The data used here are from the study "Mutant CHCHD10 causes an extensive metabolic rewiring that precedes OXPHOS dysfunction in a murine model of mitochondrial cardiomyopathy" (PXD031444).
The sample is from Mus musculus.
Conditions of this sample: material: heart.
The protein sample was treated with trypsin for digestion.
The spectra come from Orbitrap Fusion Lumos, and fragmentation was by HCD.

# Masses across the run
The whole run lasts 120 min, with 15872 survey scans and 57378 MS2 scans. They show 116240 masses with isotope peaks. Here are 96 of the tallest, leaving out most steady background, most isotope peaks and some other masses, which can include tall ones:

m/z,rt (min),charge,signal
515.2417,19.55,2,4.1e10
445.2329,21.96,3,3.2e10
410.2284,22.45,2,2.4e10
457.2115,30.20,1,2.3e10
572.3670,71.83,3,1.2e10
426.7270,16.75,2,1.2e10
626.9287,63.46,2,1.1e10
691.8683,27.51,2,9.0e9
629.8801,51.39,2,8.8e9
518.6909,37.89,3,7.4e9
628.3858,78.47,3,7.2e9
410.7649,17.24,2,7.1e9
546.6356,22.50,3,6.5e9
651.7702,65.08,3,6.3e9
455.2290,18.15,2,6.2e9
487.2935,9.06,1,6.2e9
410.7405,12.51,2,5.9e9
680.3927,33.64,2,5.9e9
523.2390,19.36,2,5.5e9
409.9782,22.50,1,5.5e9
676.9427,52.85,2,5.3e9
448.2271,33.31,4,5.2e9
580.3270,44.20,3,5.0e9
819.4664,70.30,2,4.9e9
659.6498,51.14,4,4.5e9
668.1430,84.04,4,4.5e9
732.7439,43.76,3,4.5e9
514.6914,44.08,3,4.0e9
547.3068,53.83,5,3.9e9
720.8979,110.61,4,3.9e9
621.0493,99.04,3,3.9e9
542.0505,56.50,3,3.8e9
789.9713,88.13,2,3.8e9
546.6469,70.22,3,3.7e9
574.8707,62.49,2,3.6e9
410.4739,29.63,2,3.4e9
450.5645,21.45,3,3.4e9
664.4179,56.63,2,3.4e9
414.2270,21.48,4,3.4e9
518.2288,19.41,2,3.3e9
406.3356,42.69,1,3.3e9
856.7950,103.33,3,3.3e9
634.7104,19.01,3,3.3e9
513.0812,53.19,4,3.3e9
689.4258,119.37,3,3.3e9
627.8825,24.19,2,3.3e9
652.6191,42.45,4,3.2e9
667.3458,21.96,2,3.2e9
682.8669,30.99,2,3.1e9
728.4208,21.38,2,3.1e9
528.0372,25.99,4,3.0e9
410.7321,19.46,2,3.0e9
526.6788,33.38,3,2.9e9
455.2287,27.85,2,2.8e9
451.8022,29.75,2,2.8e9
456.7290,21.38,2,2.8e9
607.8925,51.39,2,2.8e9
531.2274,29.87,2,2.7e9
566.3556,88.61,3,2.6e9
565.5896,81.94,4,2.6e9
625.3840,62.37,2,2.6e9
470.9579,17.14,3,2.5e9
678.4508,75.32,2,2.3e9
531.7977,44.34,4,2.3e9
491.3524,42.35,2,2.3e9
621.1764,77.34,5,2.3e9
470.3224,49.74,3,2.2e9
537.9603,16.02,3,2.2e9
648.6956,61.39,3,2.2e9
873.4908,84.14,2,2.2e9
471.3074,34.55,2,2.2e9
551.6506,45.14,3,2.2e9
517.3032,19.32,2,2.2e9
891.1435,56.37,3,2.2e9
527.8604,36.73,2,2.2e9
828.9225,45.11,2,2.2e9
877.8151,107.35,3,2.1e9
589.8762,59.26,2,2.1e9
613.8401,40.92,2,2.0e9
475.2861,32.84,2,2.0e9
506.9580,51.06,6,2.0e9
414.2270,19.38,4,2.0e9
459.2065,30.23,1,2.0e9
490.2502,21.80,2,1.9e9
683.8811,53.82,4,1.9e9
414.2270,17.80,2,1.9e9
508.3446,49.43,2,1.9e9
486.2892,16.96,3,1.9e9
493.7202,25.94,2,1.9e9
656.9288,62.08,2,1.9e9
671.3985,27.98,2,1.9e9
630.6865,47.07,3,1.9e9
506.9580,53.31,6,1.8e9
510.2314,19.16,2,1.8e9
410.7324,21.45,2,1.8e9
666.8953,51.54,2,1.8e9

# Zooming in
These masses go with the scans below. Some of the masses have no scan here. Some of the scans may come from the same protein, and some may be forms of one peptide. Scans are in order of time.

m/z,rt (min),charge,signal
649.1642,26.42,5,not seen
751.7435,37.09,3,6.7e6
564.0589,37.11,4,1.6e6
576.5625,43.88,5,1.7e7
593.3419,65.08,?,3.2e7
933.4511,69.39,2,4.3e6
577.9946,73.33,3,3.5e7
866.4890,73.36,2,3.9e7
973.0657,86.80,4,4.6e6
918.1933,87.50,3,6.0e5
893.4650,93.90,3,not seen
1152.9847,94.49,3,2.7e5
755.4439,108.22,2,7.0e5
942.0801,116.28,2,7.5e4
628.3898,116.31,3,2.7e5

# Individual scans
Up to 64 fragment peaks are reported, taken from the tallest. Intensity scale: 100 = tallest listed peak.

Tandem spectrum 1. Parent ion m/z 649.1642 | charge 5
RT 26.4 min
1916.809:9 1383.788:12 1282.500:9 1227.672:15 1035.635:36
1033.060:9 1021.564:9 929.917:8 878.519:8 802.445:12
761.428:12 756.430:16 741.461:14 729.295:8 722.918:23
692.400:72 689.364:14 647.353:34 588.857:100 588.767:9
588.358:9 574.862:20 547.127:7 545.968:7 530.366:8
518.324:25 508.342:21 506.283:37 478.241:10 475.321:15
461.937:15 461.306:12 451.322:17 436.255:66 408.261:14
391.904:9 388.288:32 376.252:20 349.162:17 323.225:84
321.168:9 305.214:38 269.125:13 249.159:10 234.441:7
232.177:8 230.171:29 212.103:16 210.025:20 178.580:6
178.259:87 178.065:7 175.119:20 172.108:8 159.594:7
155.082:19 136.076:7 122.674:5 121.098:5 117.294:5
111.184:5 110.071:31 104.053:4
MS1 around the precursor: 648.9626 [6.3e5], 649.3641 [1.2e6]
Match: (tmtpro)-MPGGPK(tmtpro)PGGGPGMGAPGGHPK(tmtpro)PPHR isolated at M+1
Estimated confidence: 90%
From: Splicing factor, proline- and glutamine-rich (Sfpq, Q8VIJ6)
Annotated peaks:
1916.809:9(n/a) 1383.788:12(y10) 1282.500:9(n/a) 1227.672:15(n/a) 1035.635:36(y6)
1033.060:9(n/a) 1021.564:9(n/a) 929.917:8(n/a) 878.519:8(internal PGGHPK(tmtpro)) 802.445:12(n/a)
761.428:12(n/a) 756.430:16(y12++) 741.461:14(internal PGGPK(tmtpro)) 729.295:8(n/a) 722.918:23(b10++)
692.400:72(y10++) 689.364:14(n/a) 647.353:34(b4) 588.857:100(b6++) 588.767:9(n/a)
588.358:9(n/a) 574.862:20(n/a) 547.127:7(n/a) 545.968:7(n/a) 530.366:8(internal PK(tmtpro))
518.324:25(y6++) 508.342:21(n/a) 506.283:37(y4) 478.241:10(n/a) 475.321:15(n/a)
461.937:15(y10+++) 461.306:12(n/a) 451.322:17(n/a) 436.255:66(b1) 408.261:14(a1)
391.904:9(n/a) 388.288:32(n/a) 376.252:20(n/a) 349.162:17(internal PGGH) 323.225:84(n/a)
321.168:9(n/a) 305.214:38(cleaved tag) 269.125:13(internal PGGG) 249.159:10(n/a) 234.441:7(n/a)
232.177:8(n/a) 230.171:29(n/a) 212.103:16(internal PGG) 210.025:20(n/a) 178.580:6(n/a)
178.259:87(n/a) 178.065:7(n/a) 175.119:20(y1) 172.108:8(n/a) 159.594:7(n/a)
155.082:19(internal PG) 136.076:7(n/a) 122.674:5(n/a) 121.098:5(n/a) 117.294:5(n/a)
111.184:5(n/a) 110.071:31(imm(H)) 104.053:4(imm(M))

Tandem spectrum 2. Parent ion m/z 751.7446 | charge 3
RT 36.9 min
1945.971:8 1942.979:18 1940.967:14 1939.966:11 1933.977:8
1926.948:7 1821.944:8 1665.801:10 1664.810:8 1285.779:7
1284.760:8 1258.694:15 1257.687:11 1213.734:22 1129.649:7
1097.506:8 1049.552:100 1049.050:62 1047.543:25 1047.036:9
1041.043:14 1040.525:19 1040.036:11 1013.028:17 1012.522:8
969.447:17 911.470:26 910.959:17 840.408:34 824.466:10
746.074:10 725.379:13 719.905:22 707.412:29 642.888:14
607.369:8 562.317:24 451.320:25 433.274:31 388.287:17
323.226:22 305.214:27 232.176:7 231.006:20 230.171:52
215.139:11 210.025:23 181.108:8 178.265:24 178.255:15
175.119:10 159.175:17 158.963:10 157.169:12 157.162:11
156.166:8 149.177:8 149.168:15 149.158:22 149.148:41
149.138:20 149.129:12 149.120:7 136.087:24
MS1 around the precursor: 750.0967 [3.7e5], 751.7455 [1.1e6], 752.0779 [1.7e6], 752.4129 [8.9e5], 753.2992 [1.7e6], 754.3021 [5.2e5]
Match: (tmtpro)-QEYDESGPSIVHRK(tmtpro)
Estimated confidence: 90%
From: Actin, cytoplasmic 2 (Actg1, P63260) (or a close relative)
Annotated peaks:
1945.971:8(n/a) 1942.979:18(n/a) 1940.967:14(n/a) 1939.966:11(n/a) 1933.977:8(n/a)
1926.948:7(n/a) 1821.944:8(n/a) 1665.801:10(n/a) 1664.810:8(n/a) 1285.779:7(n/a)
1284.760:8(y9) 1258.694:15(n/a) 1257.687:11(n/a) 1213.734:22(n/a) 1129.649:7(n/a)
1097.506:8(n/a) 1049.552:100(n/a) 1049.050:62(n/a) 1047.543:25(n/a) 1047.036:9(n/a)
1041.043:14(n/a) 1040.525:19(n/a) 1040.036:11(n/a) 1013.028:17(n/a) 1012.522:8(n/a)
969.447:17(b5) 911.470:26(n/a) 910.959:17(n/a) 840.408:34(b4) 824.466:10(n/a)
746.074:10(parent-NH3+++) 725.379:13(b3) 719.905:22(n/a) 707.412:29(y10++) 642.888:14(y9++)
607.369:8(n/a) 562.317:24(b2) 451.320:25(y1) 433.274:31(b1) 388.287:17(n/a)
323.226:22(n/a) 305.214:27(cleaved tag) 232.176:7(n/a) 231.006:20(n/a) 230.171:52(n/a)
215.139:11(n/a) 210.025:23(n/a) 181.108:8(n/a) 178.265:24(n/a) 178.255:15(n/a)
175.119:10(n/a) 159.175:17(n/a) 158.963:10(n/a) 157.169:12(n/a) 157.162:11(n/a)
156.166:8(n/a) 149.177:8(n/a) 149.168:15(n/a) 149.158:22(n/a) 149.148:41(n/a)
149.138:20(n/a) 149.129:12(n/a) 149.120:7(n/a) 136.087:24(n/a)

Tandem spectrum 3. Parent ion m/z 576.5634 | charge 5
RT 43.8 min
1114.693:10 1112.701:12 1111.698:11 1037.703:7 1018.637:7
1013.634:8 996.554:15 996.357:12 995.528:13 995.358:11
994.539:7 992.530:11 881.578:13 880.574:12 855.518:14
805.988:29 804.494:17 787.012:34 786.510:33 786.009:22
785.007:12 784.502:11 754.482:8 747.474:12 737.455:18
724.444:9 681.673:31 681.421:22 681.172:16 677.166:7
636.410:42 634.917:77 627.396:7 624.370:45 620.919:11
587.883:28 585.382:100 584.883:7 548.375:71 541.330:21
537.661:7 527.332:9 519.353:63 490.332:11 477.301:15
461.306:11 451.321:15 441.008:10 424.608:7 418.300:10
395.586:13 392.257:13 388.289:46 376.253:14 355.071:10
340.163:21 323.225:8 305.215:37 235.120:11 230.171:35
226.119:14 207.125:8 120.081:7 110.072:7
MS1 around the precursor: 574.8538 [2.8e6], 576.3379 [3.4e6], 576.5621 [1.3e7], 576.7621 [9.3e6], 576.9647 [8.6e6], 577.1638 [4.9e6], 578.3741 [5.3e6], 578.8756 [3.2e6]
Match: (tmtpro)-ATFIK(tmtpro)VPQNPHGK(tmtpro)PK(tmtpro)
Estimated confidence: 99%
From: Nucleolin (Ncl, P09405)
Annotated peaks:
1114.693:10(n/a) 1112.701:12(n/a) 1111.698:11(n/a) 1037.703:7(y4) 1018.637:7(n/a)
1013.634:8(n/a) 996.554:15(n/a) 996.357:12(n/a) 995.528:13(n/a) 995.358:11(n/a)
994.539:7(n/a) 992.530:11(n/a) 881.578:13(n/a) 880.574:12(n/a) 855.518:14(y10++)
805.988:29(y9++) 804.494:17(b9++) 787.012:34(n/a) 786.510:33(n/a) 786.009:22(n/a)
785.007:12(n/a) 784.502:11(n/a) 754.482:8(n/a) 747.474:12(b8++) 737.455:18(b4)
724.444:9(internal PHGK(tmtpro)) 681.673:31(n/a) 681.421:22(n/a) 681.172:16(n/a) 677.166:7(n/a)
636.410:42(y6++) 634.917:77(b6++) 627.396:7(internal HGK(tmtpro)) 624.370:45(b3) 620.919:11(n/a)
587.883:28(y5++) 585.382:100(b5++) 584.883:7(n/a) 548.375:71(y2) 541.330:21(n/a)
537.661:7(y9+++) 527.332:9(n/a) 519.353:63(y4++) 490.332:11(internal GK(tmtpro)) 477.301:15(b2)
461.306:11(n/a) 451.321:15(y1) 441.008:10(n/a) 424.608:7(y6+++) 418.300:10(n/a)
395.586:13(n/a) 392.257:13(y5+++) 388.289:46(n/a) 376.253:14(b1) 355.071:10(n/a)
340.163:21(internal PQN) 323.225:8(n/a) 305.215:37(cleaved tag) 235.120:11(internal PH) 230.171:35(n/a)
226.119:14(internal PQ) 207.125:8(internal PH-CO) 120.081:7(imm(F)) 110.072:7(imm(H))

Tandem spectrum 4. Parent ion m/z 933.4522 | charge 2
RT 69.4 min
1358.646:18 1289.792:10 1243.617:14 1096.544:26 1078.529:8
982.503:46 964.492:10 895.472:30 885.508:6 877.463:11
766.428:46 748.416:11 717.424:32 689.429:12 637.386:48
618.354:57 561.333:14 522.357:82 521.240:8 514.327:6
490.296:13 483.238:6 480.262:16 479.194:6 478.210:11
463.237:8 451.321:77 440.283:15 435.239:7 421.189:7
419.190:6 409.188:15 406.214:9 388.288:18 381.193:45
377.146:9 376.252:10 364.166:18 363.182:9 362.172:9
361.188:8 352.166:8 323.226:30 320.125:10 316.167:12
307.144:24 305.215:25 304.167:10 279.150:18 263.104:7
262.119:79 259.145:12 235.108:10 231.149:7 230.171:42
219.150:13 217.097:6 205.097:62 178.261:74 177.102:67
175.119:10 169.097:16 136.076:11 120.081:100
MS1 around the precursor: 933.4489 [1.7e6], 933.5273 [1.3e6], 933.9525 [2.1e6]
Match: GFGFVDFNSEEDAK(tmtpro)
Estimated confidence: 99%
From: Nucleolin (Ncl, P09405)
Annotated peaks:
1358.646:18(y9) 1289.792:10(n/a) 1243.617:14(y8) 1096.544:26(y7) 1078.529:8(y7-H2O)
982.503:46(y6) 964.492:10(y6-H2O) 895.472:30(y5) 885.508:6(n/a) 877.463:11(y5-H2O)
766.428:46(y4) 748.416:11(y4-H2O) 717.424:32(n/a) 689.429:12(n/a) 637.386:48(y3)
618.354:57(n/a) 561.333:14(n/a) 522.357:82(y2) 521.240:8(n/a) 514.327:6(n/a)
490.296:13(n/a) 483.238:6(n/a) 480.262:16(n/a) 479.194:6(n/a) 478.210:11(n/a)
463.237:8(n/a) 451.321:77(y1) 440.283:15(n/a) 435.239:7(n/a) 421.189:7(n/a)
419.190:6(internal GFVD) 409.188:15(b4) 406.214:9(n/a) 388.288:18(n/a) 381.193:45(a4)
377.146:9(internal DFN) 376.252:10(n/a) 364.166:18(n/a) 363.182:9(n/a) 362.172:9(internal FVD)
361.188:8(n/a) 352.166:8(internal FGF) 323.226:30(n/a) 320.125:10(n/a) 316.167:12(n/a)
307.144:24(n/a) 305.215:25(cleaved tag) 304.167:10(internal GFV) 279.150:18(n/a) 263.104:7(internal DF)
262.119:79(b3) 259.145:12(n/a) 235.108:10(internal DF-CO) 231.149:7(n/a) 230.171:42(n/a)
219.150:13(n/a) 217.097:6(n/a) 205.097:62(b2) 178.261:74(n/a) 177.102:67(a2)
175.119:10(n/a) 169.097:16(n/a) 136.076:11(n/a) 120.081:100(imm(F))

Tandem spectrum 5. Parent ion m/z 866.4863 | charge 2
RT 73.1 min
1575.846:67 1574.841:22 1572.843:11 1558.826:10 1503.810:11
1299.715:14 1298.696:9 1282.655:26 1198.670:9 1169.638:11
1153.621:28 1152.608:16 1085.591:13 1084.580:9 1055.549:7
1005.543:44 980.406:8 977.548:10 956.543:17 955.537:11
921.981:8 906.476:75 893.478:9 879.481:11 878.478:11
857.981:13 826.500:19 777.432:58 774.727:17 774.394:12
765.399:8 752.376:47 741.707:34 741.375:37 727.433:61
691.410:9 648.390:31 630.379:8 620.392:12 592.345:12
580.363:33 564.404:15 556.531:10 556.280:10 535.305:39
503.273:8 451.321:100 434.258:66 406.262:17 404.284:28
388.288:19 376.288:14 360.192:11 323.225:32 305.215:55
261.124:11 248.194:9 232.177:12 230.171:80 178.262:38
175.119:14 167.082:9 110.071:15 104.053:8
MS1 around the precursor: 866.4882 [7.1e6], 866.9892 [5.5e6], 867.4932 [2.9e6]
Match: (tmtpro)-ETLEEVFEK(tmtpro)
Estimated confidence: 99%
From: Nucleolin (Ncl, P09405)
Annotated peaks:
1575.846:67(n/a) 1574.841:22(n/a) 1572.843:11(n/a) 1558.826:10(n/a) 1503.810:11(n/a)
1299.715:14(n/a) 1298.696:9(n/a) 1282.655:26(n/a) 1198.670:9(n/a) 1169.638:11(n/a)
1153.621:28(n/a) 1152.608:16(b7) 1085.591:13(n/a) 1084.580:9(y6) 1055.549:7(n/a)
1005.543:44(b6) 980.406:8(n/a) 977.548:10(a6) 956.543:17(n/a) 955.537:11(y5)
921.981:8(n/a) 906.476:75(b5) 893.478:9(n/a) 879.481:11(a5 isotope) 878.478:11(a5)
857.981:13(parent-NH3++) 826.500:19(y4) 777.432:58(b4) 774.727:17(n/a) 774.394:12(n/a)
765.399:8(n/a) 752.376:47(n/a) 741.707:34(n/a) 741.375:37(n/a) 727.433:61(y3)
691.410:9(n/a) 648.390:31(b3) 630.379:8(b3-H2O) 620.392:12(a3) 592.345:12(n/a)
580.363:33(y2) 564.404:15(n/a) 556.531:10(n/a) 556.280:10(n/a) 535.305:39(b2)
503.273:8(n/a) 451.321:100(y1) 434.258:66(b1) 406.262:17(a1) 404.284:28(n/a)
388.288:19(n/a) 376.288:14(n/a) 360.192:11(n/a) 323.225:32(n/a) 305.215:55(cleaved tag)
261.124:11(n/a) 248.194:9(n/a) 232.177:12(n/a) 230.171:80(n/a) 178.262:38(n/a)
175.119:14(n/a) 167.082:9(n/a) 110.071:15(n/a) 104.053:8(n/a)

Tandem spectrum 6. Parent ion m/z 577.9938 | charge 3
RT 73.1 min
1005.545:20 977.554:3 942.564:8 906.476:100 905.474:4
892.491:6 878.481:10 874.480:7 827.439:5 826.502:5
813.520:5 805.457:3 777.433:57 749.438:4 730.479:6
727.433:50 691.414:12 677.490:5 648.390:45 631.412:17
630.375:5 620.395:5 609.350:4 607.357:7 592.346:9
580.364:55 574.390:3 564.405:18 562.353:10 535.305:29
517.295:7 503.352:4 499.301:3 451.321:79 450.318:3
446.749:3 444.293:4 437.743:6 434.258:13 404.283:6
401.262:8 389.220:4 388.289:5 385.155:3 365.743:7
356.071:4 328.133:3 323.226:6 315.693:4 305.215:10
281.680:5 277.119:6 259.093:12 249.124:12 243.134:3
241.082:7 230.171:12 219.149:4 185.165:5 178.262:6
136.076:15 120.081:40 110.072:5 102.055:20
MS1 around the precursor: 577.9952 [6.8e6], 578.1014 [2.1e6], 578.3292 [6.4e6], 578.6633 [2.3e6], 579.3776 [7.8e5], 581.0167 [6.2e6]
Same neutral mass as scan 5, at another charge and at about the same time. Shared peaks include that scan's b3, b4, b5, b6, y1, y2, y3 and y4.
Match: (tmtpro)-ETLEEVFEK(tmtpro)
Estimated confidence: 99%
From: Nucleolin (Ncl, P09405)
Annotated peaks:
1005.545:20(b6) 977.554:3(a6) 942.564:8(n/a) 906.476:100(b5) 905.474:4(n/a)
892.491:6(n/a) 878.481:10(a5) 874.480:7(n/a) 827.439:5(n/a) 826.502:5(y4)
813.520:5(n/a) 805.457:3(n/a) 777.433:57(b4) 749.438:4(a4) 730.479:6(n/a)
727.433:50(y3) 691.414:12(n/a) 677.490:5(n/a) 648.390:45(b3) 631.412:17(n/a)
630.375:5(b3-H2O) 620.395:5(a3) 609.350:4(n/a) 607.357:7(n/a) 592.346:9(n/a)
580.364:55(y2) 574.390:3(n/a) 564.405:18(n/a) 562.353:10(y2-H2O) 535.305:29(b2)
517.295:7(b2-H2O) 503.352:4(n/a) 499.301:3(n/a) 451.321:79(y1) 450.318:3(n/a)
446.749:3(n/a) 444.293:4(n/a) 437.743:6(n/a) 434.258:13(b1) 404.283:6(n/a)
401.262:8(n/a) 389.220:4(n/a) 388.289:5(n/a) 385.155:3(n/a) 365.743:7(n/a)
356.071:4(n/a) 328.133:3(n/a) 323.226:6(n/a) 315.693:4(n/a) 305.215:10(cleaved tag)
281.680:5(y2-H2O++) 277.119:6(internal FE) 259.093:12(internal EE) 249.124:12(internal FE-CO) 243.134:3(internal LE)
241.082:7(internal EE-H2O) 230.171:12(n/a) 219.149:4(n/a) 185.165:5(n/a) 178.262:6(n/a)
136.076:15(n/a) 120.081:40(imm(F)) 110.072:5(n/a) 102.055:20(imm(E))

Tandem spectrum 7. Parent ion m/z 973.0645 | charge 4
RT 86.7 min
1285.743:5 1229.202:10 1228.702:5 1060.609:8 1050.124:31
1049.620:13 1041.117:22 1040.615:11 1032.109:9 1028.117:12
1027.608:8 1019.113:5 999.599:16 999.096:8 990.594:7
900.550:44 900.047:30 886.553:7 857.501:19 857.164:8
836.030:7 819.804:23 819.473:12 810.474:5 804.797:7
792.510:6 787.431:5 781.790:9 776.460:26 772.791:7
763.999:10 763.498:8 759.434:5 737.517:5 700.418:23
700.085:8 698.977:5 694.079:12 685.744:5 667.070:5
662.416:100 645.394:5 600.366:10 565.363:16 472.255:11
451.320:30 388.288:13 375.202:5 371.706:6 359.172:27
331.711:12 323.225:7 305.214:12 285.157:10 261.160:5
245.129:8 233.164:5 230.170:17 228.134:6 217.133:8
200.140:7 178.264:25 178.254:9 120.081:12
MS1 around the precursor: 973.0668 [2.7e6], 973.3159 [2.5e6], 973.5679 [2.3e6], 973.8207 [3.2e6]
Match: (tmtpro)-K(tmtpro)QK(tmtpro)VEGSEPTTPFNLFIGNLNPNK(tmtpro)
Estimated confidence: 99%
From: Nucleolin (Ncl, P09405)
Annotated peaks:
1285.743:5(n/a) 1229.202:10(b14++ isotope) 1228.702:5(b14++) 1060.609:8(y7) 1050.124:31(b11++ isotope)
1049.620:13(b11++) 1041.117:22(b11-NH3++) 1040.615:11(b11-H2O++) 1032.109:9(n/a) 1028.117:12(n/a)
1027.608:8(n/a) 1019.113:5(n/a) 999.599:16(b10++ isotope) 999.096:8(b10++) 990.594:7(n/a)
900.550:44(b8++ isotope) 900.047:30(b8++) 886.553:7(n/a) 857.501:19(b15+++ isotope) 857.164:8(b15+++)
836.030:7(n/a) 819.804:23(b14+++ isotope) 819.473:12(b14+++) 810.474:5(n/a) 804.797:7(n/a)
792.510:6(n/a) 787.431:5(n/a) 781.790:9(n/a) 776.460:26(y4) 772.791:7(n/a)
763.999:10(b5++ isotope) 763.498:8(b5++) 759.434:5(y4-NH3) 737.517:5(b1) 700.418:23(n/a)
700.085:8(b11+++) 698.977:5(b4++) 694.079:12(n/a) 685.744:5(n/a) 667.070:5(n/a)
662.416:100(y3) 645.394:5(y3-NH3) 600.366:10(b8+++) 565.363:16(y2) 472.255:11(internal PFNL)
451.320:30(y1) 388.288:13(n/a) 375.202:5(internal FNL) 371.706:6(n/a) 359.172:27(internal PFN)
331.711:12(y3++) 323.225:7(n/a) 305.214:12(cleaved tag) 285.157:10(internal IGN) 261.160:5(internal LF)
245.129:8(internal PF) 233.164:5(internal LF-CO) 230.170:17(n/a) 228.134:6(internal NL) 217.133:8(internal PF-CO)
200.140:7(internal NL-CO) 178.264:25(n/a) 178.254:9(n/a) 120.081:12(imm(F))

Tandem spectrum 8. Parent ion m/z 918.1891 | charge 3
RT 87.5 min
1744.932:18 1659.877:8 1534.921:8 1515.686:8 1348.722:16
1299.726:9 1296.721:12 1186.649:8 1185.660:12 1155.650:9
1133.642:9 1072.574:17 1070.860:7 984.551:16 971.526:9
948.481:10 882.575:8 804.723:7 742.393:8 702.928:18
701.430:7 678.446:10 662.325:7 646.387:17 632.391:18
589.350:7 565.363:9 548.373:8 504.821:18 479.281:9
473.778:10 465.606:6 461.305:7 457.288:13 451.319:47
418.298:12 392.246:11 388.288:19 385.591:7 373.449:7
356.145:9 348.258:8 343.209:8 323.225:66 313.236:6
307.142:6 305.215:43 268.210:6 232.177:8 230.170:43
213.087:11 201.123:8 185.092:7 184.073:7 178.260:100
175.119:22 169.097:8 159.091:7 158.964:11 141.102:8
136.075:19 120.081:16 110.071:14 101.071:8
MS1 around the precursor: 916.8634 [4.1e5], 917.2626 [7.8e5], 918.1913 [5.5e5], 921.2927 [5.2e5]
Match: (tmtpro)-SSPK(tmtpro)PWIYLTSNLASGVPAR
Estimated confidence: 90%
From: Immunoglobulin kappa variable 4-68 (Igkv4-68, A0A0B4J1I7)
Annotated peaks:
1744.932:18(y16) 1659.877:8(n/a) 1534.921:8(n/a) 1515.686:8(n/a) 1348.722:16(y13)
1299.726:9(n/a) 1296.721:12(n/a) 1186.649:8(n/a) 1185.660:12(y12) 1155.650:9(n/a)
1133.642:9(n/a) 1072.574:17(y11) 1070.860:7(n/a) 984.551:16(n/a) 971.526:9(y10)
948.481:10(n/a) 882.575:8(n/a) 804.723:7(n/a) 742.393:8(n/a) 702.928:18(b7++)
701.430:7(n/a) 678.446:10(n/a) 662.325:7(n/a) 646.387:17(b6++) 632.391:18(n/a)
589.350:7(n/a) 565.363:9(n/a) 548.373:8(n/a) 504.821:18(b4++) 479.281:9(b2)
473.778:10(n/a) 465.606:6(n/a) 461.305:7(n/a) 457.288:13(n/a) 451.319:47(n/a)
418.298:12(n/a) 392.246:11(b1) 388.288:19(n/a) 385.591:7(n/a) 373.449:7(n/a)
356.145:9(n/a) 348.258:8(n/a) 343.209:8(y3) 323.225:66(n/a) 313.236:6(n/a)
307.142:6(n/a) 305.215:43(cleaved tag) 268.210:6(n/a) 232.177:8(n/a) 230.170:43(n/a)
213.087:11(n/a) 201.123:8(n/a) 185.092:7(n/a) 184.073:7(n/a) 178.260:100(n/a)
175.119:22(y1) 169.097:8(n/a) 159.091:7(imm(W)) 158.964:11(n/a) 141.102:8(n/a)
136.075:19(imm(Y)) 120.081:16(n/a) 110.071:14(n/a) 101.071:8(n/a)

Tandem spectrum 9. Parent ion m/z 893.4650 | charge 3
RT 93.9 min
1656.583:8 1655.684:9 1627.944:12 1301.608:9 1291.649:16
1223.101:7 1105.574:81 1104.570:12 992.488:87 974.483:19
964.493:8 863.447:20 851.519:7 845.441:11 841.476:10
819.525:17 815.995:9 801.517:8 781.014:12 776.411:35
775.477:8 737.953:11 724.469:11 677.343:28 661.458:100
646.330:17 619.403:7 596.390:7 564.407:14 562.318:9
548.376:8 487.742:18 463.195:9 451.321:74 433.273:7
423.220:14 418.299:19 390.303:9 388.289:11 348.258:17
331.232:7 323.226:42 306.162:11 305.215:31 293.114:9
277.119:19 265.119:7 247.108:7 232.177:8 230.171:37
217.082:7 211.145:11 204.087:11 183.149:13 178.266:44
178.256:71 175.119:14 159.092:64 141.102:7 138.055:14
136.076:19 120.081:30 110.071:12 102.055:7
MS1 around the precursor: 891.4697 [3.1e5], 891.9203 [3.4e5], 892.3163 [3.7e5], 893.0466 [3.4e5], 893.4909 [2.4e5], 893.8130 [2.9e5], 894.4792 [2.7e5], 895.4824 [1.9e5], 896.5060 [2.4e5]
Match: (tmtpro)-QEDVSEIWFEYEGTPLK(tmtpro)
Estimated confidence: 99%
From: Autophagy protein 5 (Atg5, Q99J83)
Annotated peaks:
1656.583:8(n/a) 1655.684:9(n/a) 1627.944:12(n/a) 1301.608:9(n/a) 1291.649:16(b8)
1223.101:7(n/a) 1105.574:81(b7) 1104.570:12(n/a) 992.488:87(b6) 974.483:19(b6-H2O)
964.493:8(a6) 863.447:20(b5) 851.519:7(n/a) 845.441:11(b5-H2O) 841.476:10(n/a)
819.525:17(y5) 815.995:9(n/a) 801.517:8(y5-H2O) 781.014:12(n/a) 776.411:35(b4)
775.477:8(n/a) 737.953:11(n/a) 724.469:11(n/a) 677.343:28(b3) 661.458:100(y3)
646.330:17(n/a) 619.403:7(n/a) 596.390:7(n/a) 564.407:14(y2) 562.318:9(b2)
548.376:8(n/a) 487.742:18(n/a) 463.195:9(internal WFE) 451.321:74(y1) 433.273:7(b1)
423.220:14(n/a) 418.299:19(n/a) 390.303:9(n/a) 388.289:11(n/a) 348.258:17(n/a)
331.232:7(y3++) 323.226:42(n/a) 306.162:11(n/a) 305.215:31(cleaved tag) 293.114:9(internal EY)
277.119:19(internal FE) 265.119:7(internal EY-CO) 247.108:7(n/a) 232.177:8(n/a) 230.171:37(n/a)
217.082:7(internal SE) 211.145:11(internal PL) 204.087:11(n/a) 183.149:13(internal PL-CO) 178.266:44(n/a)
178.256:71(n/a) 175.119:14(n/a) 159.092:64(imm(W)) 141.102:7(n/a) 138.055:14(n/a)
136.076:19(imm(Y)) 120.081:30(imm(F)) 110.071:12(n/a) 102.055:7(imm(E))

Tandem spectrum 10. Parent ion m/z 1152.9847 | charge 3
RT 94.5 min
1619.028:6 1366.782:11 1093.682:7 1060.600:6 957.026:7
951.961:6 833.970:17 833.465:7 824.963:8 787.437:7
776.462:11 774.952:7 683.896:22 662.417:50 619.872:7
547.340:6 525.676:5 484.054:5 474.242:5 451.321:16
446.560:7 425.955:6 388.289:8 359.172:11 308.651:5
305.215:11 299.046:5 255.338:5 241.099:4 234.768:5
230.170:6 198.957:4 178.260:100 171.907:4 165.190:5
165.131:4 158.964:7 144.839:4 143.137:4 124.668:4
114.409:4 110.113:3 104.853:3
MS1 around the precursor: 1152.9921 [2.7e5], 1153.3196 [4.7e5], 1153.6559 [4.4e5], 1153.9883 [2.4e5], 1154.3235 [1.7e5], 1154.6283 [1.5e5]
Compared with scan 7, the neutral mass is about 432.30 Da lighter. The peaks in common include that scan's y1, y3, y4 and y7. Moved by the same mass, divided by the ion's charge: that scan's b5++ to 547.340 (b4++ here), b8++ to 683.896 (b7++ here), b11++ to 833.465 (b10++ here).
Match: (tmtpro)-QK(tmtpro)VEGSEPTTPFNLFIGNLNPNK(tmtpro)
Estimated confidence: 90%
From: Nucleolin (Ncl, P09405)
Annotated peaks:
1619.028:6(n/a) 1366.782:11(b7) 1093.682:7(b4) 1060.600:6(y7) 957.026:7(n/a)
951.961:6(n/a) 833.970:17(n/a) 833.465:7(b10++) 824.963:8(b10-NH3++) 787.437:7(n/a)
776.462:11(y4) 774.952:7(n/a) 683.896:22(b7++) 662.417:50(y3) 619.872:7(n/a)
547.340:6(b4++) 525.676:5(n/a) 484.054:5(n/a) 474.242:5(n/a) 451.321:16(y1)
446.560:7(n/a) 425.955:6(n/a) 388.289:8(n/a) 359.172:11(internal PFN) 308.651:5(n/a)
305.215:11(cleaved tag) 299.046:5(n/a) 255.338:5(n/a) 241.099:4(n/a) 234.768:5(n/a)
230.170:6(n/a) 198.957:4(n/a) 178.260:100(n/a) 171.907:4(n/a) 165.190:5(n/a)
165.131:4(n/a) 158.964:7(n/a) 144.839:4(n/a) 143.137:4(n/a) 124.668:4(n/a)
114.409:4(n/a) 110.113:3(n/a) 104.853:3(n/a)

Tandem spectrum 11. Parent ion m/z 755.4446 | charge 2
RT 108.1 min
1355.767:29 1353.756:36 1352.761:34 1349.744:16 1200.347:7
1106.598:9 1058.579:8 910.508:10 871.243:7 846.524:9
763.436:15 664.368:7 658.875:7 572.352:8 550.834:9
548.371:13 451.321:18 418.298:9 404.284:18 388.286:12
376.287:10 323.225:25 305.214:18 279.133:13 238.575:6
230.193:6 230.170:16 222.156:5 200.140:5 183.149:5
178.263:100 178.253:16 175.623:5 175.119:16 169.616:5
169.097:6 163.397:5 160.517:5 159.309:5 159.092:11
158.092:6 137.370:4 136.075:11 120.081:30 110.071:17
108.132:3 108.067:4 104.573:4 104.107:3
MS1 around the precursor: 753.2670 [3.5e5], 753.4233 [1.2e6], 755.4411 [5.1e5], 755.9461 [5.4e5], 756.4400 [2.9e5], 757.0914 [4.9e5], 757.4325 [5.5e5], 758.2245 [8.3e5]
Match: (tmtpro)-VMEVFLAQLR
Estimated confidence: 98%
From: GPI-anchor transamidase component PIGS (Pigs, Q6PD26)
Annotated peaks:
1355.767:29(n/a) 1353.756:36(n/a) 1352.761:34(n/a) 1349.744:16(n/a) 1200.347:7(n/a)
1106.598:9(y9) 1058.579:8(n/a) 910.508:10(b5) 871.243:7(n/a) 846.524:9(y7)
763.436:15(b4) 664.368:7(b3) 658.875:7(n/a) 572.352:8(n/a) 550.834:9(n/a)
548.371:13(n/a) 451.321:18(n/a) 418.298:9(n/a) 404.284:18(b1) 388.286:12(n/a)
376.287:10(a1) 323.225:25(n/a) 305.214:18(cleaved tag) 279.133:13(n/a) 238.575:6(n/a)
230.193:6(n/a) 230.170:16(n/a) 222.156:5(n/a) 200.140:5(n/a) 183.149:5(n/a)
178.263:100(n/a) 178.253:16(n/a) 175.623:5(n/a) 175.119:16(y1) 169.616:5(n/a)
169.097:6(n/a) 163.397:5(n/a) 160.517:5(n/a) 159.309:5(n/a) 159.092:11(n/a)
158.092:6(y1-NH3) 137.370:4(n/a) 136.075:11(n/a) 120.081:30(imm(F)) 110.071:17(n/a)
108.132:3(n/a) 108.067:4(n/a) 104.573:4(n/a) 104.107:3(n/a)

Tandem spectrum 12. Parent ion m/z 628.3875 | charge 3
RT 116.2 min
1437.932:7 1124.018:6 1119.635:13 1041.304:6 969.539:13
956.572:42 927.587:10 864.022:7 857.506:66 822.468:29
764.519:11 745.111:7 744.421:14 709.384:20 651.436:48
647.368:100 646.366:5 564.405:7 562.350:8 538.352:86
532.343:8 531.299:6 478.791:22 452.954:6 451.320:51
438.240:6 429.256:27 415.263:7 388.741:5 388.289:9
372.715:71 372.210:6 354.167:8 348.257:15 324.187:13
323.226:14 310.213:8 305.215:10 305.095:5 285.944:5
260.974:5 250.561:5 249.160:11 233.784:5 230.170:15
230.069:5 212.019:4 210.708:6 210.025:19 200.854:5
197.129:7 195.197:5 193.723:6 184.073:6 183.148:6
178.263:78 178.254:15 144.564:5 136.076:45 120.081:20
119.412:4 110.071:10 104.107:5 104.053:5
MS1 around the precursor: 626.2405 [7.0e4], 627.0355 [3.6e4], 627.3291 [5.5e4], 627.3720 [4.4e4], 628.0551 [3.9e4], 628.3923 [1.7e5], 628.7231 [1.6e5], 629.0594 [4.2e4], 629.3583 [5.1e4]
Match: (tmtpro)-NLDPLVYLLSK(tmtpro)
Estimated confidence: 99%
From: Gamma-tubulin complex component 2 (Tubgcp2, Q921G8)
Annotated peaks:
1437.932:7(n/a) 1124.018:6(n/a) 1119.635:13(b7) 1041.304:6(n/a) 969.539:13(n/a)
956.572:42(b6) 927.587:10(y5) 864.022:7(n/a) 857.506:66(b5) 822.468:29(n/a)
764.519:11(y4) 745.111:7(n/a) 744.421:14(b4) 709.384:20(n/a) 651.436:48(y3)
647.368:100(b3) 646.366:5(n/a) 564.405:7(n/a) 562.350:8(n/a) 538.352:86(y2)
532.343:8(b2) 531.299:6(n/a) 478.791:22(n/a) 452.954:6(n/a) 451.320:51(y1)
438.240:6(n/a) 429.256:27(n/a) 415.263:7(n/a) 388.741:5(n/a) 388.289:9(n/a)
372.715:71(n/a) 372.210:6(n/a) 354.167:8(n/a) 348.257:15(n/a) 324.187:13(n/a)
323.226:14(n/a) 310.213:8(internal PLV) 305.215:10(cleaved tag) 305.095:5(n/a) 285.944:5(n/a)
260.974:5(n/a) 250.561:5(n/a) 249.160:11(n/a) 233.784:5(n/a) 230.170:15(n/a)
230.069:5(n/a) 212.019:4(n/a) 210.708:6(n/a) 210.025:19(n/a) 200.854:5(n/a)
197.129:7(n/a) 195.197:5(n/a) 193.723:6(n/a) 184.073:6(n/a) 183.148:6(n/a)
178.263:78(n/a) 178.254:15(n/a) 144.564:5(n/a) 136.076:45(imm(Y)) 120.081:20(n/a)
119.412:4(n/a) 110.071:10(n/a) 104.107:5(n/a) 104.053:5(n/a)

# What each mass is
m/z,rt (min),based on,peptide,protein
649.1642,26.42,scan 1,(tmtpro)-MPGGPK(tmtpro)PGGGPGMGAPGGHPK(tmtpro)PPHR isolated at M+1,Sfpq
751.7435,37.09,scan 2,(tmtpro)-QEYDESGPSIVHRK(tmtpro),Actg1 (or a close relative)
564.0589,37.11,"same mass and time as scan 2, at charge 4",(tmtpro)-QEYDESGPSIVHRK(tmtpro),Actg1 (or a close relative)
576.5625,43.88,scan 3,(tmtpro)-ATFIK(tmtpro)VPQNPHGK(tmtpro)PK(tmtpro),Ncl
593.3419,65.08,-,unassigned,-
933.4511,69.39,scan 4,GFGFVDFNSEEDAK(tmtpro),Ncl
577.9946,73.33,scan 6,(tmtpro)-ETLEEVFEK(tmtpro),Ncl
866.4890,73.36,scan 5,(tmtpro)-ETLEEVFEK(tmtpro),Ncl
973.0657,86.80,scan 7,(tmtpro)-K(tmtpro)QK(tmtpro)VEGSEPTTPFNLFIGNLNPNK(tmtpro),Ncl
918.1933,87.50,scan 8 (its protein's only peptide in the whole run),(tmtpro)-SSPK(tmtpro)PWIYLTSNLASGVPAR,Igkv4-68 (rests on one peptide)
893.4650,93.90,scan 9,(tmtpro)-QEDVSEIWFEYEGTPLK(tmtpro),Atg5
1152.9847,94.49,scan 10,(tmtpro)-QK(tmtpro)VEGSEPTTPFNLFIGNLNPNK(tmtpro),Ncl
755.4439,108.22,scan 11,(tmtpro)-VMEVFLAQLR,Pigs
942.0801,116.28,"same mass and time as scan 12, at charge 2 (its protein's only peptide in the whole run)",(tmtpro)-NLDPLVYLLSK(tmtpro),Tubgcp2 (rests on one peptide)
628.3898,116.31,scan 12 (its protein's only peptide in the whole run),(tmtpro)-NLDPLVYLLSK(tmtpro),Tubgcp2 (rests on one peptide)

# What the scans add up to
- Scans 3, 4, 5, 6, 7 and 10: 5 peptides of Nucleolin (Ncl, P09405). These scans cover residues 297-320, 501-524 and 608-621 of its 707 residues.